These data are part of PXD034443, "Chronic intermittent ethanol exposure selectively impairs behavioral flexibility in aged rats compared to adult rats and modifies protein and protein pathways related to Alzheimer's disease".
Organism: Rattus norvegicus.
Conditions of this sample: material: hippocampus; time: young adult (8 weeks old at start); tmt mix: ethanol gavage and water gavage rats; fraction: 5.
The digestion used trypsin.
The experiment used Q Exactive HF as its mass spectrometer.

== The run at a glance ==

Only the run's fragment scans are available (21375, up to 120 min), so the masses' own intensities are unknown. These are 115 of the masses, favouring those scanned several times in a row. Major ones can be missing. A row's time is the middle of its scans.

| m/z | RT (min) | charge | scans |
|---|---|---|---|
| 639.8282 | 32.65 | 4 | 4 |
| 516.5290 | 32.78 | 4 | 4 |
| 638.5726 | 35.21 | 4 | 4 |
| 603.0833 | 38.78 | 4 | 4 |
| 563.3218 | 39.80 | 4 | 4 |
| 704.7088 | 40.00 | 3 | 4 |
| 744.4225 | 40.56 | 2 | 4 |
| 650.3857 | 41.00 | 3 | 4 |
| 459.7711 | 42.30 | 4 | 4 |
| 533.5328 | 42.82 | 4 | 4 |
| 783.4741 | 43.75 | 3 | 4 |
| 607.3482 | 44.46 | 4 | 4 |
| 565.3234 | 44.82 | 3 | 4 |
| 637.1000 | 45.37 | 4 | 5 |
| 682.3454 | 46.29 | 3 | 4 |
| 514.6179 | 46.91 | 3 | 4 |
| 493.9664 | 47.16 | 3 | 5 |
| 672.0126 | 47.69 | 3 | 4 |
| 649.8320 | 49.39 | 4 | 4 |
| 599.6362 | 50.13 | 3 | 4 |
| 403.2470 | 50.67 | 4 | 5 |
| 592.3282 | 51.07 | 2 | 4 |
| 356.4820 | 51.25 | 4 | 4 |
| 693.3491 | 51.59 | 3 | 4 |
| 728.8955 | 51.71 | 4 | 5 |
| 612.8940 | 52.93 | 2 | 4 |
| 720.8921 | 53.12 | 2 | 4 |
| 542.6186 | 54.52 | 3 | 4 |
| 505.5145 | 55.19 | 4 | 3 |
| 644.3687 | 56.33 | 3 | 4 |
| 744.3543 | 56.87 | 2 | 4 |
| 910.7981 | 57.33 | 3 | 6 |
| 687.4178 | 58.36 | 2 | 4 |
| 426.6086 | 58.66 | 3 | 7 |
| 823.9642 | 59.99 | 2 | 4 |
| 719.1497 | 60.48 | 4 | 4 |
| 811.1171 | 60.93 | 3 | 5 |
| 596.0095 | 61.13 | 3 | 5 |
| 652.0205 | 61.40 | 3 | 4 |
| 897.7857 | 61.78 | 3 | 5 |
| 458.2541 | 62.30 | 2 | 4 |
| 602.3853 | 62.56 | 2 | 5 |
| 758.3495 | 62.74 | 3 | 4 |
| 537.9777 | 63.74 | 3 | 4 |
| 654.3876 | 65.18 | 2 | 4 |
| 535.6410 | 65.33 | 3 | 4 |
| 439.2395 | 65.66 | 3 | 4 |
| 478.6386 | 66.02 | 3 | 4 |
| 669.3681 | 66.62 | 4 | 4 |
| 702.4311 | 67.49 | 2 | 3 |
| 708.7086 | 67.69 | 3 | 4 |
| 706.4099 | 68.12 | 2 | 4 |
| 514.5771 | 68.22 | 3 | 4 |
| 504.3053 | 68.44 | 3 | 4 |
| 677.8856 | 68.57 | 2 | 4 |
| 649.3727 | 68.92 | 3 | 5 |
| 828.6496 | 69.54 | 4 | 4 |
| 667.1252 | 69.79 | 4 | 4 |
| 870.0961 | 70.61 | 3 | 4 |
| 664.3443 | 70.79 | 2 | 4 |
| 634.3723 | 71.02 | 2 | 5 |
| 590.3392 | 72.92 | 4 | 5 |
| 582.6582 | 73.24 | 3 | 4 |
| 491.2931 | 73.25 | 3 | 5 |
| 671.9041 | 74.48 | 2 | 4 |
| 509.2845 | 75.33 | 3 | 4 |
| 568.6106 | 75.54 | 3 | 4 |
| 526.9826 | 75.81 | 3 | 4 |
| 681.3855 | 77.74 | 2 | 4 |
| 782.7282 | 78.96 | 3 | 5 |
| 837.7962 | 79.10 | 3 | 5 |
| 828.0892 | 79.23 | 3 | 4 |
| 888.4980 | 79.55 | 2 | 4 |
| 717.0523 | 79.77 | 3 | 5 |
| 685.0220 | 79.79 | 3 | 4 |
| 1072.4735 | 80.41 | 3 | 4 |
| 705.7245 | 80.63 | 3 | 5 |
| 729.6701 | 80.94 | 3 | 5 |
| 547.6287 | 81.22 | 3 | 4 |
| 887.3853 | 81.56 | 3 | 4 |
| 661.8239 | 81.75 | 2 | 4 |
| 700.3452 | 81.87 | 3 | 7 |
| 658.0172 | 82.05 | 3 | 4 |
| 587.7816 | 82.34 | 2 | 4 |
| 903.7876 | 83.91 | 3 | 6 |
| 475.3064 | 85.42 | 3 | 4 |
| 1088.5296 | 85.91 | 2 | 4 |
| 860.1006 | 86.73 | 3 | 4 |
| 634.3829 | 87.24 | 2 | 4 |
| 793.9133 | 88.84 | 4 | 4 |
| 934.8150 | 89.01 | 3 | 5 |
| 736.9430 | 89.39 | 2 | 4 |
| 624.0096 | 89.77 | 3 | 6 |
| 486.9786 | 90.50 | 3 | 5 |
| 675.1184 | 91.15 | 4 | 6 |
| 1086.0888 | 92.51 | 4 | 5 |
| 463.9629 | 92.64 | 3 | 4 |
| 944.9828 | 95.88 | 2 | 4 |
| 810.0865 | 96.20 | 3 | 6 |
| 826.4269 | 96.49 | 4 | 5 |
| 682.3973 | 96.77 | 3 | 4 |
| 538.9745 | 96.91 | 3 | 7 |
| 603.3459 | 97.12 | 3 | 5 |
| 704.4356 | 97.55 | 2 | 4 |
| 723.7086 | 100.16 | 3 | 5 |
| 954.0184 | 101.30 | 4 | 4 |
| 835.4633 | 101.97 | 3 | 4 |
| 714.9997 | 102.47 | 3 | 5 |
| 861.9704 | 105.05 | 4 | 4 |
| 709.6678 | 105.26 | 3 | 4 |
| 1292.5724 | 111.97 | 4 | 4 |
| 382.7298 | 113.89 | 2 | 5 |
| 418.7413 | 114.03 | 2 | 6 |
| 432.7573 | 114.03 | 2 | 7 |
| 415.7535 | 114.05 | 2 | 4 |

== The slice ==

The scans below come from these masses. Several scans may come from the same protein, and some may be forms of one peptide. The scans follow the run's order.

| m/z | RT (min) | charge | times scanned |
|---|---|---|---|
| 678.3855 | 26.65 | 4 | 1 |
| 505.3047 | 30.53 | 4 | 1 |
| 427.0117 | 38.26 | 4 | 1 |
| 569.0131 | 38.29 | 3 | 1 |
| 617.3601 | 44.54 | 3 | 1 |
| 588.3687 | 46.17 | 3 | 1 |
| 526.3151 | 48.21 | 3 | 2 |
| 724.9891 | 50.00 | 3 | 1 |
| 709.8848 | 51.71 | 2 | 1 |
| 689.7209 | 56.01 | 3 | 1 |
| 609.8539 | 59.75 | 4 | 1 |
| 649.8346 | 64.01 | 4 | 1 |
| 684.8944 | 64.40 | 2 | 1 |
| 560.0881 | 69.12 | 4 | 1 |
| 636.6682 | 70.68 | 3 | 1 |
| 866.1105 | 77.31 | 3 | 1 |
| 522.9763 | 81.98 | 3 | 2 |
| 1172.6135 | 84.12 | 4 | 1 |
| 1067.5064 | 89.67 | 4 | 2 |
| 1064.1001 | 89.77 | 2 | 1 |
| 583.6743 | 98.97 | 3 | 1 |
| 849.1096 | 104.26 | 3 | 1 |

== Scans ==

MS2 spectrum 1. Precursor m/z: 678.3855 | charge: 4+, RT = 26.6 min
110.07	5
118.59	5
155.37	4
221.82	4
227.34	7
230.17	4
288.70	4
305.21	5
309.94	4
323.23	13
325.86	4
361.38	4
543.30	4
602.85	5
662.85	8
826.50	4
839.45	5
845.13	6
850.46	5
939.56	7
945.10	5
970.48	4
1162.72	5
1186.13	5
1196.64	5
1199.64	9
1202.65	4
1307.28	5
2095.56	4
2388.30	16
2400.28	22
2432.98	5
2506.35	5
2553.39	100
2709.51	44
Candidates, best first: not identified

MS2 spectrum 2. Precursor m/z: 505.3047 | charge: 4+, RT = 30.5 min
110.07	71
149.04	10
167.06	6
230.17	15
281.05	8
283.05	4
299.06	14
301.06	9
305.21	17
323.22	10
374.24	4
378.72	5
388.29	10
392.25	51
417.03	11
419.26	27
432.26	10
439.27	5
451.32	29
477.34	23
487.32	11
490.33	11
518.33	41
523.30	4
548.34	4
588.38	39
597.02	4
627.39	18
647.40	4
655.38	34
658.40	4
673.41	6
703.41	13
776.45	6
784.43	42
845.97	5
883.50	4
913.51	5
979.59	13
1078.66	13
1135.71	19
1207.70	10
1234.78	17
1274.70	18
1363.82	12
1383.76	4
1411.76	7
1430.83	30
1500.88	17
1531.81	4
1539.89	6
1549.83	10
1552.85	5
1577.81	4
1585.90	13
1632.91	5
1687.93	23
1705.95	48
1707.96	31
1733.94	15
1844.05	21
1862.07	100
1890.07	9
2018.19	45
Candidates, best first: {"[+304.2071]-NVHEVK[+304.2071]DHK[+304.2071]": "99%"}
Source protein: Protein kinase C alpha type (Prkca, P05696)
Fragment annotation: 451.32 y1, 588.38 y2, 703.41 y3, 1135.71 y4, 1234.78 y5, 1363.82 y6, 1500.88 y7, 419.26 b1, 518.33 b2, 655.38 b3, 784.43 b4, 883.50 b5, 658.40 b6^2+, 439.27 b6^3+, 1430.83 b7, 523.30 b8^3+, 673.41 y6-H2O^2+, 490.33 a2, 627.39 a3, 2018.19 prec, 548.34 int. K[+304.2071]D, 647.40 int. VK[+304.2071]D, 776.45 int. EVK[+304.2071]D, 110.07 H immonium, 305.21 whole tag

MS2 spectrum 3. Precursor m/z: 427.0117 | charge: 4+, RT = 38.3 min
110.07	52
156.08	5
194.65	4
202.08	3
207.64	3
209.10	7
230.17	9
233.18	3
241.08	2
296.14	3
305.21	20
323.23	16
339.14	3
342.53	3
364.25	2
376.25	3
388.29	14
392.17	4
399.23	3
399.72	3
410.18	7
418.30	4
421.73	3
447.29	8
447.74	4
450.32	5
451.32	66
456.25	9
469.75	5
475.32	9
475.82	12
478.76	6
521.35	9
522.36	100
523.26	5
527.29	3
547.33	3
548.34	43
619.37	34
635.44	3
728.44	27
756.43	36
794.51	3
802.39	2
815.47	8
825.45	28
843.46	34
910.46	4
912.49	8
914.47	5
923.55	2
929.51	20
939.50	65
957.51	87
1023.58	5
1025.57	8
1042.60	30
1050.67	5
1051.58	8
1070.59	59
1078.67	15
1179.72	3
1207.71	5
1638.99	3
Candidates, best first: {"K[+304.2071]DAHSNLLAK[+304.2071]": "95%"}
Source protein: Glioblastoma amplified sequence (Nipsnap2, Q5RK08)
Fragment annotation: 451.32 y1, 522.36 y2, 635.44 y3, 548.34 b2, 619.37 b3, 756.43 b4, 843.46 b5, 957.51 b6, 1070.59 b7, 825.45 b5-H2O, 939.50 b6-H2O, 527.29 b7-NH3^2+, 728.44 a4, 815.47 a5, 929.51 a6, 1042.60 a7, 202.08 int. SN, 209.10 int. AH, 296.14 int. AHS, 339.14 int. HSN, 410.18 int. AHSN, 110.07 H immonium, 305.21 whole tag

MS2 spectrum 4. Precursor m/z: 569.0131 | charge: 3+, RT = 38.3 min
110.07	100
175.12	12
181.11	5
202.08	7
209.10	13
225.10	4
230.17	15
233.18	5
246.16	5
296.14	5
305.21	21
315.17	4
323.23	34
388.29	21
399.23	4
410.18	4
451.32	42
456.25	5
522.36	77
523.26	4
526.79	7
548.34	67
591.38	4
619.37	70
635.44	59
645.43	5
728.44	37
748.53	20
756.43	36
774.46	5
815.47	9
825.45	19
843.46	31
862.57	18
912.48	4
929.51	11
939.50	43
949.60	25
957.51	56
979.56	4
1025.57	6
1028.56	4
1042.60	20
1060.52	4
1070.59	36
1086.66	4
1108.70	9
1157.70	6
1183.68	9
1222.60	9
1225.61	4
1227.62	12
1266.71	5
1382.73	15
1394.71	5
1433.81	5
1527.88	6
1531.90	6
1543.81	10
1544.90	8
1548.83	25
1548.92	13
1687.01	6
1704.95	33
Same neutral mass as scan 3, in a different charge state and at about the same time. The peaks in common include scan 3's b3, b4, b5, b6, b7, y1, y2 and y3.
Candidates, best first: {"K[+304.2071]DAHSNLLAK[+304.2071]": "98%"}
Source protein: Glioblastoma amplified sequence (Nipsnap2, Q5RK08)
Fragment annotation: 451.32 y1, 522.36 y2, 635.44 y3, 748.53 y4, 862.57 y5, 949.60 y6, 1086.66 y7, 1157.70 y8, 548.34 b2, 619.37 b3, 756.43 b4, 843.46 b5, 957.51 b6, 1070.59 b7, 1183.68 b8, 825.45 b5-H2O, 939.50 b6-H2O, 526.79 b7-H2O^2+, 591.38 a3, 728.44 a4, 815.47 a5, 929.51 a6, 1042.60 a7, 181.11 int. AH-CO, 202.08 int. SN, 209.10 int. AH, 225.10 int. HS, 296.14 int. AHS, 315.17 int. SNL, 410.18 int. AHSN, 110.07 H immonium, 305.21 whole tag

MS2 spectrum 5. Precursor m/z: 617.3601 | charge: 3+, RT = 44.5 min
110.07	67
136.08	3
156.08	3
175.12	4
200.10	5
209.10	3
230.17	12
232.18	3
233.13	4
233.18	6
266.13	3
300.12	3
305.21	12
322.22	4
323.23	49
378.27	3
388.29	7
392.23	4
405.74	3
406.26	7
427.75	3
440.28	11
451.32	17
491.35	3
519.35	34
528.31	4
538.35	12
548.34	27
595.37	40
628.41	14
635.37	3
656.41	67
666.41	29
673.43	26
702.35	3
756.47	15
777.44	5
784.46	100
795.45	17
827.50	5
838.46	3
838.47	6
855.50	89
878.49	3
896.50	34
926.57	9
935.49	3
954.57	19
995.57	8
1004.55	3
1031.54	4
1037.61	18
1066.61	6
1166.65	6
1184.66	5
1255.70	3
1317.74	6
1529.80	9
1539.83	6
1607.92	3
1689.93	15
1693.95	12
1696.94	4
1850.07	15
Candidates, best first: {"[+304.2071]-TLHQAVTEAGSK[+304.2071]": "99%"}
Source protein: Coiled-coil domain containing 88C (Ccdc88c, A0A8I5ZTX2)
Fragment annotation: 451.32 y1, 538.35 y2, 595.37 y3, 666.41 y4, 795.45 y5, 896.50 y6, 995.57 y7, 1066.61 y8, 406.26 b1, 519.35 b2, 656.41 b3, 784.46 b4, 855.50 b5, 954.57 b6, 528.31 b7^2+, 1184.66 b8, 1255.70 b9, 777.44 y5-H2O, 878.49 y6-H2O, 838.47 b5-NH3, 1037.61 b7-H2O, 1166.65 b8-H2O, 378.27 a1, 491.35 a2, 628.41 a3, 756.47 a4, 827.50 a5, 926.57 a6, 1850.07 prec, 200.10 int. QA, 266.13 int. HQ, 110.07 H immonium, 305.21 whole tag

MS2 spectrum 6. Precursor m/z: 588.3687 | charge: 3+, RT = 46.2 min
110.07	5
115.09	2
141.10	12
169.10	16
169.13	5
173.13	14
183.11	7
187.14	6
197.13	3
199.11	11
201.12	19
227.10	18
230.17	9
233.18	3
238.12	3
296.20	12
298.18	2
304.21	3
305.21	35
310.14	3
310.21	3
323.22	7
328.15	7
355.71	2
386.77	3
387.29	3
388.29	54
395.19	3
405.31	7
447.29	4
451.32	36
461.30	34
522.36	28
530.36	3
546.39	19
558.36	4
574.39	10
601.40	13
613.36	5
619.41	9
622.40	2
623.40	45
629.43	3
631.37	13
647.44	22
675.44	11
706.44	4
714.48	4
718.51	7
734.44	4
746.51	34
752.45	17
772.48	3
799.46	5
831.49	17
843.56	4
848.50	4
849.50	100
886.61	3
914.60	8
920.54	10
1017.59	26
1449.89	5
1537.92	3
Candidates, best first: {"VTIK[+304.2071]PAPETAK[+304.2071]": "99%"}
Source protein: Complement C3 (C3, P01026)
Fragment annotation: 451.32 y1, 522.36 y2, 623.40 y3, 752.45 y4, 849.50 y5, 920.54 y6, 1017.59 y7, 1449.89 y8, 201.12 b2, 746.51 b4, 843.56 b5, 914.60 b6, 734.44 y4-H2O, 831.49 y5-H2O, 183.11 b2-H2O, 296.20 b3-H2O, 173.13 a2, 718.51 a4, 886.61 a6, 141.10 int. PA-CO, 169.10 int. PA, 199.11 int. PE-CO, 227.10 int. PE, 310.14 int. PET-H2O, 328.15 int. PET, 395.19 int. PAPE, 530.36 int. K[+304.2071]P, 546.39 int. IK[+304.2071], 601.40 int. K[+304.2071]PA, 629.43 int. TIK[+304.2071]-H2O, 647.44 int. TIK[+304.2071], 714.48 int. IK[+304.2071]PA, 305.21 whole tag

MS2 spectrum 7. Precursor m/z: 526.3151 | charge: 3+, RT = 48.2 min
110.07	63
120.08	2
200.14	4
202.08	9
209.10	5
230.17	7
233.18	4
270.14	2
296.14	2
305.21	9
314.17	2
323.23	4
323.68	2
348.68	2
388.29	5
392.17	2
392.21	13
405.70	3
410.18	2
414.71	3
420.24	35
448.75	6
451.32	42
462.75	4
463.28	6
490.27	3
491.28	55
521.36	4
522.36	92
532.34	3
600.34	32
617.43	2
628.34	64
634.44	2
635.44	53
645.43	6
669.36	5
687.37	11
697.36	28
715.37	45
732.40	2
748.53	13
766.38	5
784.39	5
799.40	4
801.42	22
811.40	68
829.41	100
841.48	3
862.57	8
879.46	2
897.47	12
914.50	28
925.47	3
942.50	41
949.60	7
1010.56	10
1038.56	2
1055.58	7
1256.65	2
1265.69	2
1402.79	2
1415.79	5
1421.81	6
Against scan 4, the neutral mass is about 128.09 Da lighter. Recurring here: scan 4's y1, y2, y3, y4, y5 and y6. Shifted by that mass: that scan's b2 to 420.24 (b1 here), b3 to 491.28 (b2 here), b4 to 628.34 (b3 here), b5 to 715.37 (b4 here), b6 to 829.41 (b5 here).
Candidates, best first: {"[+304.2071]-DAHSNLLAK[+304.2071]": "99%"}
Source protein: Glioblastoma amplified sequence (Nipsnap2, Q5RK08)
Fragment annotation: 451.32 y1, 522.36 y2, 635.44 y3, 748.53 y4, 862.57 y5, 949.60 y6, 420.24 b1, 491.28 b2, 628.34 b3, 715.37 b4, 829.41 b5, 942.50 b6, 1055.58 b7, 617.43 y3-H2O, 697.36 b4-H2O, 811.40 b5-H2O, 925.47 b6-NH3, 462.75 b6-H2O^2+, 1038.56 b7-NH3, 463.28 a2, 600.34 a3, 687.37 a4, 801.42 a5, 914.50 a6, 202.08 int. SN, 209.10 int. AH, 296.14 int. AHS, 410.18 int. AHSN, 110.07 H immonium, 305.21 whole tag

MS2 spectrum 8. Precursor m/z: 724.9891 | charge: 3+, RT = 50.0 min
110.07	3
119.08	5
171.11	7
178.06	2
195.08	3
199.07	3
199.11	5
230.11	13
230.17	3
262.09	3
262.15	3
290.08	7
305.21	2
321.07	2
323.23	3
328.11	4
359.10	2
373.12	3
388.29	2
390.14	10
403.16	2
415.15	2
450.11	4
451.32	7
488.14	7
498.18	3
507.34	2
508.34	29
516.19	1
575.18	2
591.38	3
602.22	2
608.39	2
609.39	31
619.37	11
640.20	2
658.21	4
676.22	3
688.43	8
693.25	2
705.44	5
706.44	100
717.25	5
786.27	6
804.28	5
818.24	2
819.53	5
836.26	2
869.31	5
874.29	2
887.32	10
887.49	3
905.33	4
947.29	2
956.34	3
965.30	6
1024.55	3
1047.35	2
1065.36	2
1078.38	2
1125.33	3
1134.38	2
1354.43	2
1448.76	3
Candidates, best first: {"TQC[+57.0215]PDDSTC[+57.0215]C[+57.0215]ELPTGK[+304.2071]": "99%"}
Source protein: Progranulin (Grn, P23785)
Fragment annotation: 451.32 y1, 508.34 y2, 609.39 y3, 706.44 y4, 819.53 y5, 230.11 b2, 390.14 b3, 602.22 b5, 717.25 b6, 804.28 b7, 905.33 b8, 1065.36 b9, 1354.43 b11, 591.38 y3-H2O, 688.43 y4-H2O, 373.12 b3-NH3, 786.27 b7-H2O, 887.32 b8-H2O, 1047.35 b9-H2O, 171.11 int. PT-CO, 199.11 int. PT, 262.09 int. TC[+57.0215], 290.08 int. C[+57.0215]E, 321.07 int. C[+57.0215]C[+57.0215], 328.11 int. PDD, 403.16 int. C[+57.0215]EL, 415.15 int. PDDS, 450.11 int. C[+57.0215]C[+57.0215]E, 488.14 int. C[+57.0215]PDD, 516.19 int. PDDST, 676.22 int. PDDSTC[+57.0215], 305.21 whole tag

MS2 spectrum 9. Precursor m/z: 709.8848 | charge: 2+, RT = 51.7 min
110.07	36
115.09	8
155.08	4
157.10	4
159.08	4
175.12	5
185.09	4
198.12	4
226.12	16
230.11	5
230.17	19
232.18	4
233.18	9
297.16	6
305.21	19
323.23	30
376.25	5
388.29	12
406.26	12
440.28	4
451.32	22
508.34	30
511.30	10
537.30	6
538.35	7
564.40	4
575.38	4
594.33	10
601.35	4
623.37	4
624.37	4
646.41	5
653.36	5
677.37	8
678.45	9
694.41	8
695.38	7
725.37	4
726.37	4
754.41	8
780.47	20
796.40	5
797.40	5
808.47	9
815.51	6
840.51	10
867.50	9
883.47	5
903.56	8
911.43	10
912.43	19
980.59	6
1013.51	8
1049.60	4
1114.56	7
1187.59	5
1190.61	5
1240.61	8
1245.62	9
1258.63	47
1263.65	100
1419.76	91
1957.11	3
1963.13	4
Candidates, best first: {"[+304.2071]-TMGMADGK[+304.2071]": "99%"}
Source protein: Deubiquitinating protein VCPIP1 (Vcpip1, Q8CF97)
Fragment annotation: 451.32 y1, 508.34 y2, 623.37 y3, 694.41 y4, 1013.51 y7, 406.26 b1, 537.30 b2, 594.33 b3, 725.37 b4, 796.40 b5, 911.43 b6, 677.37 y4-NH3, 305.21 whole tag

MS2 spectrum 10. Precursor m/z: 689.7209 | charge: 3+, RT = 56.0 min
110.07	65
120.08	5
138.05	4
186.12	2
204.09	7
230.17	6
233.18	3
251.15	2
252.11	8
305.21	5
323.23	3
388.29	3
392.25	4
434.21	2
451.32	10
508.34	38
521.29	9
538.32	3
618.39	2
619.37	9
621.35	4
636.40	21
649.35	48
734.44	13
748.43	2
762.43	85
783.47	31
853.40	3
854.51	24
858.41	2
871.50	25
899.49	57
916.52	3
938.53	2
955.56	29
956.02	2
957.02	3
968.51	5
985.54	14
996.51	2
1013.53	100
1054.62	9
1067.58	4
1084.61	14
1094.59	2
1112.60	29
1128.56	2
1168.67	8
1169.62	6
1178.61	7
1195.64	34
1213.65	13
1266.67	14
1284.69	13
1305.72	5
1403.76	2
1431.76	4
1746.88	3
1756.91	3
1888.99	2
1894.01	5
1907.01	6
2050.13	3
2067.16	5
Candidates, best first: {"[+304.2071]-SEQLHNVTAFQGK[+304.2071]": "99%"}
Source protein: Deubiquitinating protein VCPIP1 (Vcpip1, Q8CF97)
Fragment annotation: 451.32 y1, 508.34 y2, 636.40 y3, 783.47 y4, 854.51 y5, 955.56 y6, 1054.62 y7, 1168.67 y8, 1305.72 y9, 392.25 b1, 521.29 b2, 649.35 b3, 762.43 b4, 899.49 b5, 1013.53 b6, 1112.60 b7, 1213.65 b8, 1284.69 b9, 1431.76 b10, 618.39 y3-H2O, 619.37 y3-NH3, 938.53 y6-NH3, 996.51 b6-NH3, 1094.59 b7-H2O, 1195.64 b8-H2O, 1266.67 b9-H2O, 621.35 a3, 734.44 a4, 871.50 a5, 985.54 a6, 1084.61 a7, 1403.76 a10, 2067.16 prec, 251.15 int. LH, 252.11 int. HN, 110.07 H immonium, 120.08 F immonium, 305.21 whole tag

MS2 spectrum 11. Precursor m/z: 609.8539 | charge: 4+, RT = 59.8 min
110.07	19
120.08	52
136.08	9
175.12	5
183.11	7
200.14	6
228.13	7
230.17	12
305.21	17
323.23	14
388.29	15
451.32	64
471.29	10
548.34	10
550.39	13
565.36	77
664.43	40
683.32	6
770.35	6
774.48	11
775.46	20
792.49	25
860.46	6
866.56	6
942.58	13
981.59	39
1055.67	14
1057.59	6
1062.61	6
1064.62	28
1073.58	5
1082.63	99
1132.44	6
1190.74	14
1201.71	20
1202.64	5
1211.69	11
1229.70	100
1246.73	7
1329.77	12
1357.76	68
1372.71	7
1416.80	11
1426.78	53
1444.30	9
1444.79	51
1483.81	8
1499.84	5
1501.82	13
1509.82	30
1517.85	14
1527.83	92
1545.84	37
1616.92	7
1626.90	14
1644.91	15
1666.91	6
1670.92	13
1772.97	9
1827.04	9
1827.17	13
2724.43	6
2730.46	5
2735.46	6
Candidates, best first: {"[+304.2071]-EK[+304.2071]DTFQSTVQVNK[+304.2071]": "99%"}
Source protein: Myotubularin related protein 14 (Mtmr14, D3ZMA2)
Fragment annotation: 451.32 y1, 565.36 y2, 664.43 y3, 792.49 y4, 866.56 b2, 981.59 b3, 1082.63 b4, 1229.70 b5, 1357.76 b6, 1444.79 b7, 1545.84 b8, 1644.91 b9, 1772.97 b10, 548.34 y2-NH3, 774.48 y4-H2O, 775.46 y4-NH3, 1062.61 y7-NH3, 1064.62 b4-H2O, 1211.69 b5-H2O, 1426.78 b7-H2O, 1527.83 b8-H2O, 1626.90 b9-H2O, 1201.71 a5, 1329.77 a6, 1416.80 a7, 1517.85 a8, 1616.92 a9, 200.14 int. VQ-CO, 228.13 int. VQ, 120.08 F immonium, 305.21 whole tag

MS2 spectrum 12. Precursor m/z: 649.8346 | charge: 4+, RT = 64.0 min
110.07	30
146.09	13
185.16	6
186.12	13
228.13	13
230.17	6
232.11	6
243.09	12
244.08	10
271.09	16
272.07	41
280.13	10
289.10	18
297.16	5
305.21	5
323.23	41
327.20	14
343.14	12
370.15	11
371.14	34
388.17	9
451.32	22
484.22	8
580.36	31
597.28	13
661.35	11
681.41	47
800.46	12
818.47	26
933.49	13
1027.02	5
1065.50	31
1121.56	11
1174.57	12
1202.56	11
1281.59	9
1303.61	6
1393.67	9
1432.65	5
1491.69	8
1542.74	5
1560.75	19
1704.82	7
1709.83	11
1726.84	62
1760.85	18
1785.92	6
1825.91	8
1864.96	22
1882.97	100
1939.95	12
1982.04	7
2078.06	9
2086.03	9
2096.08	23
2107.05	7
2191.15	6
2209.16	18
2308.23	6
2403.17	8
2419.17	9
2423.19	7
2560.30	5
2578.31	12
Candidates, best first: {"[+304.2071]-QC[+57.0215]VINVPSLC[+57.0215]GMDHTEK[+304.2071]": "90%"}
Source protein: Protein kinase C alpha type (Prkca, P05696)
Fragment annotation: 451.32 y1, 580.36 y2, 681.41 y3, 818.47 y4, 933.49 y5, 1121.56 y7, 1281.59 y8, 800.46 y4-H2O, 1560.75 y11-H2O, 1760.85 b13-H2O, 327.20 int. VIN, 110.07 H immonium, 305.21 whole tag

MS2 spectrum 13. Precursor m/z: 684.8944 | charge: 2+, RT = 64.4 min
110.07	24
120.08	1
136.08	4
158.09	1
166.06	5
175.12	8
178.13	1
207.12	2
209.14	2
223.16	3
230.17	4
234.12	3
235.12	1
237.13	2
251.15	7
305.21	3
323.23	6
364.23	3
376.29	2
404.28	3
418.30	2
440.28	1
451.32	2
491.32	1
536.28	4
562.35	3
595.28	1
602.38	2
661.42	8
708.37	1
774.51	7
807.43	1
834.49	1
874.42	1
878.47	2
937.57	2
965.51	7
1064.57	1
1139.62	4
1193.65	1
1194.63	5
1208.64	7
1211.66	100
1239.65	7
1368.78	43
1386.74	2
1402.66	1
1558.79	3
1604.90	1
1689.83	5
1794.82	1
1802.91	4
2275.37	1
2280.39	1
Candidates, best first: {"[+304.2071]-VSAVLYQER": "99%"}
Source protein: Inward rectifier potassium channel 13 (Kcnj13, O70617)
Fragment annotation: 175.12 y1, 595.28 y4, 708.37 y5, 807.43 y6, 878.47 y7, 965.51 y8, 404.28 b1, 491.32 b2, 562.35 b3, 661.42 b4, 774.51 b5, 937.57 b6, 158.09 y1-NH3, 376.29 a1, 1368.78 prec, 136.08 Y immonium, 305.21 whole tag

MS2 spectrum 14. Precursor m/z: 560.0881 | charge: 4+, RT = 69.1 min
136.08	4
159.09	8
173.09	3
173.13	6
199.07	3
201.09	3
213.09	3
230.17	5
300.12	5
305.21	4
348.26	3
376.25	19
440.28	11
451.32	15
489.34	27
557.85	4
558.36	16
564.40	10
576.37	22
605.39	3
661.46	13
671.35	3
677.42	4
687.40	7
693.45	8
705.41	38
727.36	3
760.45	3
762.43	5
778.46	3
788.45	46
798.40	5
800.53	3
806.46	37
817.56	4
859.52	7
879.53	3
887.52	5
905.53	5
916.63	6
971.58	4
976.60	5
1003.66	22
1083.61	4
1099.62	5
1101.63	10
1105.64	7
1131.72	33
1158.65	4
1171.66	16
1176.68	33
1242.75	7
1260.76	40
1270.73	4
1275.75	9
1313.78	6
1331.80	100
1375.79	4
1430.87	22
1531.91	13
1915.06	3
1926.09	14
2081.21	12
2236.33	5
Candidates, best first: {"[+304.2071]-ALSETVAEQSVRPLK[+304.2071] with an M+1 precursor": "90%"}
Source protein: RCG37902 (Lrrc8b, A6K5Q4)
Fragment annotation: 451.32 y1, 564.40 y2, 661.46 y3, 817.56 y4, 916.63 y5, 1003.66 y6, 1131.72 y7, 1260.76 y8, 1331.80 y9, 1430.87 y10, 1531.91 y11, 376.25 b1, 489.34 b2, 576.37 b3, 705.41 b4, 806.46 b5, 905.53 b6, 800.53 y4-NH3, 557.85 y7-NH3^2+, 1242.75 y8-H2O, 1313.78 y9-H2O, 558.36 b3-H2O, 687.40 b4-H2O, 887.52 b6-H2O, 348.26 a1, 677.42 a4, 778.46 a5, 2236.33 prec, 173.09 int. AE-CO, 201.09 int. AE, 305.21 whole tag

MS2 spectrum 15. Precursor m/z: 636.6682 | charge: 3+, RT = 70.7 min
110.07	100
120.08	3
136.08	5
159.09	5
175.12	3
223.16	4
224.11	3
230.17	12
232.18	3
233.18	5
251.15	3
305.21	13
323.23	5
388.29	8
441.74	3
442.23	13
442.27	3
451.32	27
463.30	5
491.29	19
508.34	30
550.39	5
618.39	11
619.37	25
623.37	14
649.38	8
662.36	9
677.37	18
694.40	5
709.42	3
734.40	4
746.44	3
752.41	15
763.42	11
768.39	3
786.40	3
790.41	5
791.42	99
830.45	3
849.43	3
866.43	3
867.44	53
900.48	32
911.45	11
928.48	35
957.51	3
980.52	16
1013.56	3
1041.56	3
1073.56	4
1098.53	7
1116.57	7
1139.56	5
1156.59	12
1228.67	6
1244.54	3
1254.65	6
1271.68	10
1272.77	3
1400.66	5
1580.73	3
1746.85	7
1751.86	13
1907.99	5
Candidates, best first: {"[+304.2071]-WWNHIDEDGK[+304.2071]": "99%"}
Source protein: Golgi apparatus membrane protein TVP23 homolog (Tvp23b, A6HFC9)
Fragment annotation: 451.32 y1, 508.34 y2, 623.37 y3, 752.41 y4, 867.44 y5, 980.52 y6, 491.29 b1, 677.37 b2, 791.42 b3, 928.48 b4, 1041.56 b5, 1156.59 b6, 1400.66 b8, 734.40 y4-H2O, 849.43 y5-H2O, 911.45 b4-NH3, 1139.56 b6-NH3, 463.30 a1, 649.38 a2, 763.42 a3, 900.48 a4, 1013.56 a5, 1907.99 prec, 223.16 int. HI-CO, 251.15 int. HI, 110.07 H immonium, 159.09 W immonium, 305.21 whole tag

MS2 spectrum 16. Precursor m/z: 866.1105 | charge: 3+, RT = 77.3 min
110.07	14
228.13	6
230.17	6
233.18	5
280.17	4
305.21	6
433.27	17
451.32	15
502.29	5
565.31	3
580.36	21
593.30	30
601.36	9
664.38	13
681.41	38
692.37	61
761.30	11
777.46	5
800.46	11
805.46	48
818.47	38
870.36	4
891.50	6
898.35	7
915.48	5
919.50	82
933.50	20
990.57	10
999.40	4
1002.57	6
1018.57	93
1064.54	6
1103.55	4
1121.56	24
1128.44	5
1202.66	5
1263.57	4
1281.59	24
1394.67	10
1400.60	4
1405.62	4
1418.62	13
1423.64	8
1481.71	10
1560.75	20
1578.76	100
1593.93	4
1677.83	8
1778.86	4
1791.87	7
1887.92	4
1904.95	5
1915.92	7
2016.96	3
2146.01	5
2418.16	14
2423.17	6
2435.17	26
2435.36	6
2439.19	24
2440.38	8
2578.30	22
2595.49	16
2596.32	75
The same neutral mass as scan 12, at another charge, but 13 min later. Shared peaks include that scan's y1, y2, y3, y4, y5, y7 and y8.
Candidates, best first: {"[+304.2071]-QC[+57.0215]VINVPSLC[+57.0215]GMDHTEK[+304.2071]": "99%"}
Source protein: Protein kinase C alpha type (Prkca, P05696)
Fragment annotation: 451.32 y1, 580.36 y2, 681.41 y3, 818.47 y4, 933.50 y5, 1064.54 y6, 1121.56 y7, 1281.59 y8, 1394.67 y9, 1481.71 y10, 1578.76 y11, 1677.83 y12, 1791.87 y13, 1904.95 y14, 433.27 b1, 593.30 b2, 692.37 b3, 805.46 b4, 919.50 b5, 1018.57 b6, 1202.66 b8, 1778.86 b13, 1915.92 b14, 2016.96 b15, 2146.01 b16, 800.46 y4-H2O, 915.48 y5-H2O, 1103.55 y7-H2O, 1263.57 y8-H2O, 1560.75 y11-H2O, 1887.92 y14-NH3, 565.31 a2, 664.38 a3, 777.46 a4, 891.50 a5, 990.57 a6, 2596.32 prec, 228.13 int. IN, 110.07 H immonium, 305.21 whole tag

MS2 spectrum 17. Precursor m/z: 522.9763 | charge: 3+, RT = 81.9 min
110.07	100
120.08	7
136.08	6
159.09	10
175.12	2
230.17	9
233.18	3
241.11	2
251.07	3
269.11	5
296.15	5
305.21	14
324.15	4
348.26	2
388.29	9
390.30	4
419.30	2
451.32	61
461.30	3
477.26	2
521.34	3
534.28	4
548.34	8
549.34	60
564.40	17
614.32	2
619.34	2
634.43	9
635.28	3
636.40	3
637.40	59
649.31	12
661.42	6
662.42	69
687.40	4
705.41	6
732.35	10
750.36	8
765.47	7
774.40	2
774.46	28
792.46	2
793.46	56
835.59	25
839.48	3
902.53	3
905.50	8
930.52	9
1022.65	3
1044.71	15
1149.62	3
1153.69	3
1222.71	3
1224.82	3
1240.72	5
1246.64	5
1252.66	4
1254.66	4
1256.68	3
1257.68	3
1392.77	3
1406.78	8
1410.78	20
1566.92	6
Candidates, best first: {"[+304.2071]-LMIMHWK[+304.2071]": "99%"}
Source protein: Transcription elongation factor A protein-like 1 (Tceal1, Q5PPP3)
Fragment annotation: 451.32 y1, 637.40 y2, 774.46 y3, 905.50 y4, 1149.62 y6, 549.34 b2, 662.42 b3, 793.46 b4, 930.52 b5, 390.30 a1, 521.34 a2, 634.43 a3, 765.47 a4, 902.53 a5, 1566.92 prec, 241.11 int. MH-CO, 269.11 int. MH, 296.15 int. HW-CO, 324.15 int. HW, 110.07 H immonium, 159.09 W immonium, 305.21 whole tag

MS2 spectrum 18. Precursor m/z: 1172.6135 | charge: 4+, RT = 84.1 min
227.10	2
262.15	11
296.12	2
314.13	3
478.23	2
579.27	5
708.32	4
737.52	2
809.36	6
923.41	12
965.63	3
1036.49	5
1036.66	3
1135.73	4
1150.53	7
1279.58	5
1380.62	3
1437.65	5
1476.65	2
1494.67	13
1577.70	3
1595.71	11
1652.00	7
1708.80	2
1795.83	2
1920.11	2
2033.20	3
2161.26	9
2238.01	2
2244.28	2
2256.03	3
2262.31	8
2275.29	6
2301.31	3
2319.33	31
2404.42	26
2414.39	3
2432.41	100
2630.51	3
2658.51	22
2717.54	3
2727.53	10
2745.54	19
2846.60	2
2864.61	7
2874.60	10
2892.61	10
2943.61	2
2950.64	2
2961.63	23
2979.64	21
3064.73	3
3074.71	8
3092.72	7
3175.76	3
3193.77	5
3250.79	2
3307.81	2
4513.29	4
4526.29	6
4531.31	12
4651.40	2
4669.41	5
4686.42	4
Candidates, best first: {"[+304.2071]-K[+304.2071]VEAVSSSVRPGNLQTGLPESFSLTGGTENLNTETTDSR": "99%"}
Source protein: Deubiquitinating protein VCPIP1 (Vcpip1, Q8CF97)
Fragment annotation: 262.15 y2, 478.23 y4, 579.27 y5, 708.32 y6, 809.36 y7, 923.41 y8, 1036.49 y9, 1150.53 y10, 1279.58 y11, 1380.62 y12, 1437.65 y13, 1494.67 y14, 1595.71 y15, 1708.80 y16, 1795.83 y17, 2256.03 y21, 737.52 b1, 965.63 b3, 1036.66 b4, 1135.73 b5, 1652.00 b10, 1920.11 b13, 2033.20 b14, 2161.26 b15, 2262.31 b16, 2319.33 b17, 2432.41 b18, 2658.51 b20, 2745.54 b21, 2892.61 b22, 2979.64 b23, 3092.72 b24, 3193.77 b25, 3250.79 b26, 3307.81 b27, 4513.29 b38, 1476.65 y14-H2O, 1577.70 y15-H2O, 2238.01 y21-H2O, 2244.28 b16-H2O, 2301.31 b17-H2O, 2414.39 b18-H2O, 2727.53 b21-H2O, 2874.60 b22-H2O, 2961.63 b23-H2O, 3074.71 b24-H2O, 3175.76 b25-H2O, 2404.42 a18, 2630.51 a20, 2717.54 a21, 2864.61 a22, 3064.73 a24, 227.10 int. PE, 296.12 int. PES-H2O, 314.13 int. PES

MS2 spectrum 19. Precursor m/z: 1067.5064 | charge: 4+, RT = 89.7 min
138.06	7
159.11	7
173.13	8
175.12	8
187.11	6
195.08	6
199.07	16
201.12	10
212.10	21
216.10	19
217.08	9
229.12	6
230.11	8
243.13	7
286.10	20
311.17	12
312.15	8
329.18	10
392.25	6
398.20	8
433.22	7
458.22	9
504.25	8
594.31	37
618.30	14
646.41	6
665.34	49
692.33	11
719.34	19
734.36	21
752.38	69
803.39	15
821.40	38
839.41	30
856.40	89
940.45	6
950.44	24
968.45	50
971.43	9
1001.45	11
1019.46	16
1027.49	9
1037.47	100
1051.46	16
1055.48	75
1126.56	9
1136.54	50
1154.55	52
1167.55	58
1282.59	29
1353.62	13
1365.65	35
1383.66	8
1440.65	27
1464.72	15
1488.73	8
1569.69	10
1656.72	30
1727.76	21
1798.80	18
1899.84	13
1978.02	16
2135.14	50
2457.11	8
Candidates, best first: {"[+304.2071]-SSDASSESVQTVSQIEVESLTAASESADVPDHTNANSGR": "99%"}
Source protein: Oxidation resistance protein 1 (Oxr1, Q4V8B0)
Fragment annotation: 175.12 y1, 433.22 y4, 504.25 y5, 618.30 y6, 719.34 y7, 856.40 y8, 971.43 y9, 1167.55 y11, 1353.62 y13, 1440.65 y14, 1569.69 y15, 1656.72 y16, 1727.76 y17, 1798.80 y18, 1899.84 y19, 2457.11 y24, 392.25 b1, 594.31 b3, 665.34 b4, 752.38 b5, 839.41 b6, 968.45 b7, 1055.48 b8, 1154.55 b9, 1383.66 b11, 1051.46 y10-NH3, 734.36 b5-H2O, 821.40 b6-H2O, 1037.47 b8-H2O, 1136.54 b9-H2O, 1365.65 b11-H2O, 1464.72 b12-H2O, 940.45 a7, 1027.49 a8, 1126.56 a9, 159.11 int. SV-CO, 173.13 int. TV-CO, 187.11 int. SV, 199.07 int. SE-H2O, 201.12 int. TV, 212.10 int. QT-H2O, 216.10 int. SQ, 217.08 int. SE, 229.12 int. EV, 230.11 int. QT, 243.13 int. IE, 311.17 int. VQT-H2O, 312.15 int. DVP, 329.18 int. VQT, 458.22 int. SQIE

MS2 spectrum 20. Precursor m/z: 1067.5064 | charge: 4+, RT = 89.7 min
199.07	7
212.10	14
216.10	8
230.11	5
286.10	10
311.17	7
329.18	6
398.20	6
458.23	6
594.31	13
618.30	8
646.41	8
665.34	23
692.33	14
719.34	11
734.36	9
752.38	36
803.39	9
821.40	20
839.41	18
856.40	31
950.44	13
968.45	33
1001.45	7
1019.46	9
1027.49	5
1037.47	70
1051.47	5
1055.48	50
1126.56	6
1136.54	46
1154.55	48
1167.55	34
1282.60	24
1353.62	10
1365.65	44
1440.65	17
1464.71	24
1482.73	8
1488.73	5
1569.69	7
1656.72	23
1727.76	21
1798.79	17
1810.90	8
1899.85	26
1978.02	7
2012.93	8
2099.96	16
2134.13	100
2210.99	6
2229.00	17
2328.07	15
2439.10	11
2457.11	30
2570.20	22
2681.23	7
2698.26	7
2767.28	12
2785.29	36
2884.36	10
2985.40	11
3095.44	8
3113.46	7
The same precursor as scan 19 and at about the same time. Recurring here: that scan's y13, y14, y15, y16, y17, y18, y19 and y24.
Candidates, best first: {"[+304.2071]-SSDASSESVQTVSQIEVESLTAASESADVPDHTNANSGR": "99%"}
Source protein: Oxidation resistance protein 1 (Oxr1, Q4V8B0)
Fragment annotation: 618.30 y6, 719.34 y7, 856.40 y8, 1167.55 y11, 1353.62 y13, 1440.65 y14, 1569.69 y15, 1656.72 y16, 1727.76 y17, 1798.79 y18, 1899.85 y19, 2012.93 y20, 2099.96 y21, 2229.00 y22, 2328.07 y23, 2457.11 y24, 2570.20 y25, 2698.26 y26, 2785.29 y27, 2884.36 y28, 3113.46 y30, 594.31 b3, 665.34 b4, 752.38 b5, 839.41 b6, 968.45 b7, 1055.48 b8, 1154.55 b9, 1482.73 b12, 1810.90 b15, 2210.99 y22-H2O, 2439.10 y24-H2O, 2681.23 y26-NH3, 2767.28 y27-H2O, 3095.44 y30-H2O, 734.36 b5-H2O, 821.40 b6-H2O, 1037.47 b8-H2O, 1136.54 b9-H2O, 1365.65 b11-H2O, 1464.71 b12-H2O, 1027.49 a8, 1126.56 a9, 212.10 int. QT-H2O, 216.10 int. SQ, 230.11 int. QT, 311.17 int. VQT-H2O, 329.18 int. VQT, 458.23 int. SQIE

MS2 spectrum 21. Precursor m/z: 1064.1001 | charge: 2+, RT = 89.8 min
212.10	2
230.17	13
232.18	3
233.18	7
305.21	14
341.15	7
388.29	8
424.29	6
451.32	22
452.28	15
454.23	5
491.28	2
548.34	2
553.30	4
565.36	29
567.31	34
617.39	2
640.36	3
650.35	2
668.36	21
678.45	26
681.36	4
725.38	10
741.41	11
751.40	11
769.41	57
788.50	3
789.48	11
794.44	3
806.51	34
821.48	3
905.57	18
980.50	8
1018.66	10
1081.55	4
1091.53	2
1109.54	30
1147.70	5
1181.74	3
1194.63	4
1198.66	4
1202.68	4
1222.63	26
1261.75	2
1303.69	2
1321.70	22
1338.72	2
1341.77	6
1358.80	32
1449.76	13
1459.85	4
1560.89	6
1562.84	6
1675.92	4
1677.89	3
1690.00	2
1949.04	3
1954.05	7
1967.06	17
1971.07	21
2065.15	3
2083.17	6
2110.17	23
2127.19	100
Candidates, best first: {"[+304.2071]-FDTTPNELVQLNK[+304.2071]": "99%"}
Source protein: Oxidation resistance protein 1 (Oxr1, Q4V8B0)
Fragment annotation: 451.32 y1, 565.36 y2, 678.45 y3, 806.51 y4, 905.57 y5, 1018.66 y6, 1147.70 y7, 1261.75 y8, 1358.80 y9, 1459.85 y10, 1560.89 y11, 1675.92 y12, 452.28 b1, 567.31 b2, 668.36 b3, 769.41 b4, 980.50 b6, 1109.54 b7, 1222.63 b8, 1321.70 b9, 1449.76 b10, 1562.84 b11, 548.34 y2-NH3, 788.50 y4-H2O, 789.48 y4-NH3, 1341.77 y9-NH3, 650.35 b3-H2O, 751.40 b4-H2O, 1091.53 b7-H2O, 1303.69 b9-H2O, 424.29 a1, 640.36 a3, 741.41 a4, 1081.55 a7, 1194.63 a8, 2127.19 prec, 212.10 int. PN, 341.15 int. PNE, 454.23 int. PNEL, 553.30 int. PNELV, 681.36 int. PNELVQ, 305.21 whole tag

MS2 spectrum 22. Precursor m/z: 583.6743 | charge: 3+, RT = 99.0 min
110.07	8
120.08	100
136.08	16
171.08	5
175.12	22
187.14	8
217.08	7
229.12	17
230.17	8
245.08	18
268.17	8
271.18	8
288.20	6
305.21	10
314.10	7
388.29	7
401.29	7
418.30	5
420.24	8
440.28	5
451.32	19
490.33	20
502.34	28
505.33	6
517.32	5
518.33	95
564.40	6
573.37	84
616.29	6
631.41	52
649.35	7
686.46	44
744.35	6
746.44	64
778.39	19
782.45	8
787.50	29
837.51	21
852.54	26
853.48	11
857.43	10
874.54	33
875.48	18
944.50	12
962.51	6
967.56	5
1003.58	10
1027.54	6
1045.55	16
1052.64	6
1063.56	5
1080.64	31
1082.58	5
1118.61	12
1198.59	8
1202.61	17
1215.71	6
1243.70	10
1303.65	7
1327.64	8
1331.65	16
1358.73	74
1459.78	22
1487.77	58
Candidates, best first: {"[+304.2071]-GGVLDESTIATILR": "99%"}
Source protein: Serine/threonine-protein kinase OSR1 (Oxsr1, A0A8I5ZNK2)
Fragment annotation: 175.12 y1, 288.20 y2, 401.29 y3, 502.34 y4, 573.37 y5, 686.46 y6, 787.50 y7, 874.54 y8, 1003.58 y9, 1118.61 y10, 518.33 b3, 631.41 b4, 746.44 b5, 875.48 b6, 962.51 b7, 1063.56 b8, 271.18 y2-NH3, 944.50 b7-H2O, 1045.55 b8-H2O, 490.33 a3, 217.08 int. ES, 229.12 int. LD, 245.08 int. DE, 305.21 whole tag
Looks chimeric with: [+304.2071]-TENELLQMFYR (3+, m/z 583.30): 616.29 y4, 649.35 b3, 744.35 y5, 778.39 b4, 857.43 y6

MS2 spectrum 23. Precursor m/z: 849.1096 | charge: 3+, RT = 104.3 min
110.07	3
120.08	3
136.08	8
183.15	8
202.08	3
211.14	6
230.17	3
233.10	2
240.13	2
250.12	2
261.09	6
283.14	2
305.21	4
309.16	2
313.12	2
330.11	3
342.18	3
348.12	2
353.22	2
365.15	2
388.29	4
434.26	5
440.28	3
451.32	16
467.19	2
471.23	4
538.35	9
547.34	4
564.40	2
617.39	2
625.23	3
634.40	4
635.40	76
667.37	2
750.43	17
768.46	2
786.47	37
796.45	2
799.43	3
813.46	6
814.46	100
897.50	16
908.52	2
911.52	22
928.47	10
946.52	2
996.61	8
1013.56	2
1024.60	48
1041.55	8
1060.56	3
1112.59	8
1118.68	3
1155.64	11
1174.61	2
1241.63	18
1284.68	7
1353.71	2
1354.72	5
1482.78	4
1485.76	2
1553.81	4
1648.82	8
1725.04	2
Candidates, best first: {"[+304.2071]-ELN[-17.0265]GLPIMESNYFDPSK[+304.2071]": "70%", "something unlisted": "30%"}
Source protein: NADH dehydrogenase [ubiquinone] 1 beta subcomplex subunit 11, mitochondrial (Ndufb11, A6JZT7), if the peptide is right
Fragment annotation: 451.32 y1, 538.35 y2, 635.40 y3, 750.43 y4, 897.50 y5, 1060.56 y6, 1174.61 y7, 434.26 b1, 547.34 b2, 814.46 b5, 911.52 b6, 1024.60 b7, 1155.64 b8, 1284.68 b9, 1485.76 b11, 1648.82 b12, 617.39 y3-H2O, 796.45 b5-H2O, 1353.71 b10-H2O, 786.47 a5, 996.61 a7, 183.15 int. LP-CO, 202.08 int. SN, 211.14 int. LP, 233.10 int. ME-CO, 261.09 int. ME, 330.11 int. MES-H2O, 342.18 int. PIM, 348.12 int. MES, 365.15 int. SNY, 471.23 int. PIME, 120.08 F immonium, 136.08 Y immonium, 305.21 whole tag

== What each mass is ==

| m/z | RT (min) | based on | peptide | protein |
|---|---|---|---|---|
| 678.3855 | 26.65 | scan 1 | unassigned | - |
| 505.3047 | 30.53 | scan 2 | [+304.2071]-NVHEVK[+304.2071]DHK[+304.2071] | Prkca |
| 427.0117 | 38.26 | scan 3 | K[+304.2071]DAHSNLLAK[+304.2071] | Nipsnap2 |
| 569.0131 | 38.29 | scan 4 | K[+304.2071]DAHSNLLAK[+304.2071] | Nipsnap2 |
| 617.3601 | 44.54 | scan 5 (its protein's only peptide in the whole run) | [+304.2071]-TLHQAVTEAGSK[+304.2071] | Ccdc88c (rests on one peptide) |
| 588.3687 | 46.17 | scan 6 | VTIK[+304.2071]PAPETAK[+304.2071] | C3 |
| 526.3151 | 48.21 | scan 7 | [+304.2071]-DAHSNLLAK[+304.2071] | Nipsnap2 |
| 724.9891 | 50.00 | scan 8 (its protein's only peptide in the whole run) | TQC[+57.0215]PDDSTC[+57.0215]C[+57.0215]ELPTGK[+304.2071] | Grn (rests on one peptide) |
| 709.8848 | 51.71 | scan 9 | [+304.2071]-TMGMADGK[+304.2071] | Vcpip1 |
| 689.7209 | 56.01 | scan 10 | [+304.2071]-SEQLHNVTAFQGK[+304.2071] | Vcpip1 |
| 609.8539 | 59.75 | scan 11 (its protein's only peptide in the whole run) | [+304.2071]-EK[+304.2071]DTFQSTVQVNK[+304.2071] | Mtmr14 (rests on one peptide) |
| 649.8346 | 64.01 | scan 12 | [+304.2071]-QC[+57.0215]VINVPSLC[+57.0215]GMDHTEK[+304.2071] | Prkca |
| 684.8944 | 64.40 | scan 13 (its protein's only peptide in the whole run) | [+304.2071]-VSAVLYQER | Kcnj13 (rests on one peptide) |
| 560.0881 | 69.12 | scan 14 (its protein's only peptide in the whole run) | [+304.2071]-ALSETVAEQSVRPLK[+304.2071] with an M+1 precursor | Lrrc8b (rests on one peptide) |
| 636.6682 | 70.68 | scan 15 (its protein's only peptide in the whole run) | [+304.2071]-WWNHIDEDGK[+304.2071] | Tvp23b (rests on one peptide) |
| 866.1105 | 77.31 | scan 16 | [+304.2071]-QC[+57.0215]VINVPSLC[+57.0215]GMDHTEK[+304.2071] | Prkca |
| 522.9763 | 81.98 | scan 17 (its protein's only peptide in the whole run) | [+304.2071]-LMIMHWK[+304.2071] | Tceal1 (rests on one peptide) |
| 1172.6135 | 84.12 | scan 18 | [+304.2071]-K[+304.2071]VEAVSSSVRPGNLQTGLPESFSLTGGTENLNTETTDSR | Vcpip1 |
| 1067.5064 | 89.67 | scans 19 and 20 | [+304.2071]-SSDASSESVQTVSQIEVESLTAASESADVPDHTNANSGR | Oxr1 |
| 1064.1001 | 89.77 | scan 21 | [+304.2071]-FDTTPNELVQLNK[+304.2071] | Oxr1 |
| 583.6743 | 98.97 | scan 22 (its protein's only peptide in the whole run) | [+304.2071]-GGVLDESTIATILR | Oxsr1 (rests on one peptide) |
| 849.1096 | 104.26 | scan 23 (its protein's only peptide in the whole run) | [+304.2071]-ELN[-17.0265]GLPIMESNYFDPSK[+304.2071] (uncertain) | Ndufb11, if the peptide is right (rests on one peptide) |

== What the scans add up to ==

- Scans 2, 12 and 16: 2 peptides of Protein kinase C alpha type (Prkca, P05696). These scans cover residues 30-38 and 142-158 of its 672 residues.
- Scans 3, 4 and 7: 2 peptides of Glioblastoma amplified sequence (Nipsnap2, Q5RK08). These scans cover residues 53-62 of its 281 residues.
- Scans 9, 10 and 18: 3 peptides of Deubiquitinating protein VCPIP1 (Vcpip1, Q8CF97). These scans cover residues 930-937, 1015-1027 and 1139-1177 of its 1221 residues.
- Scans 19, 20 and 21: 2 peptides of Oxidation resistance protein 1 (Oxr1, Q4V8B0). These scans cover residues 108-120 and 355-393 of its 839 residues.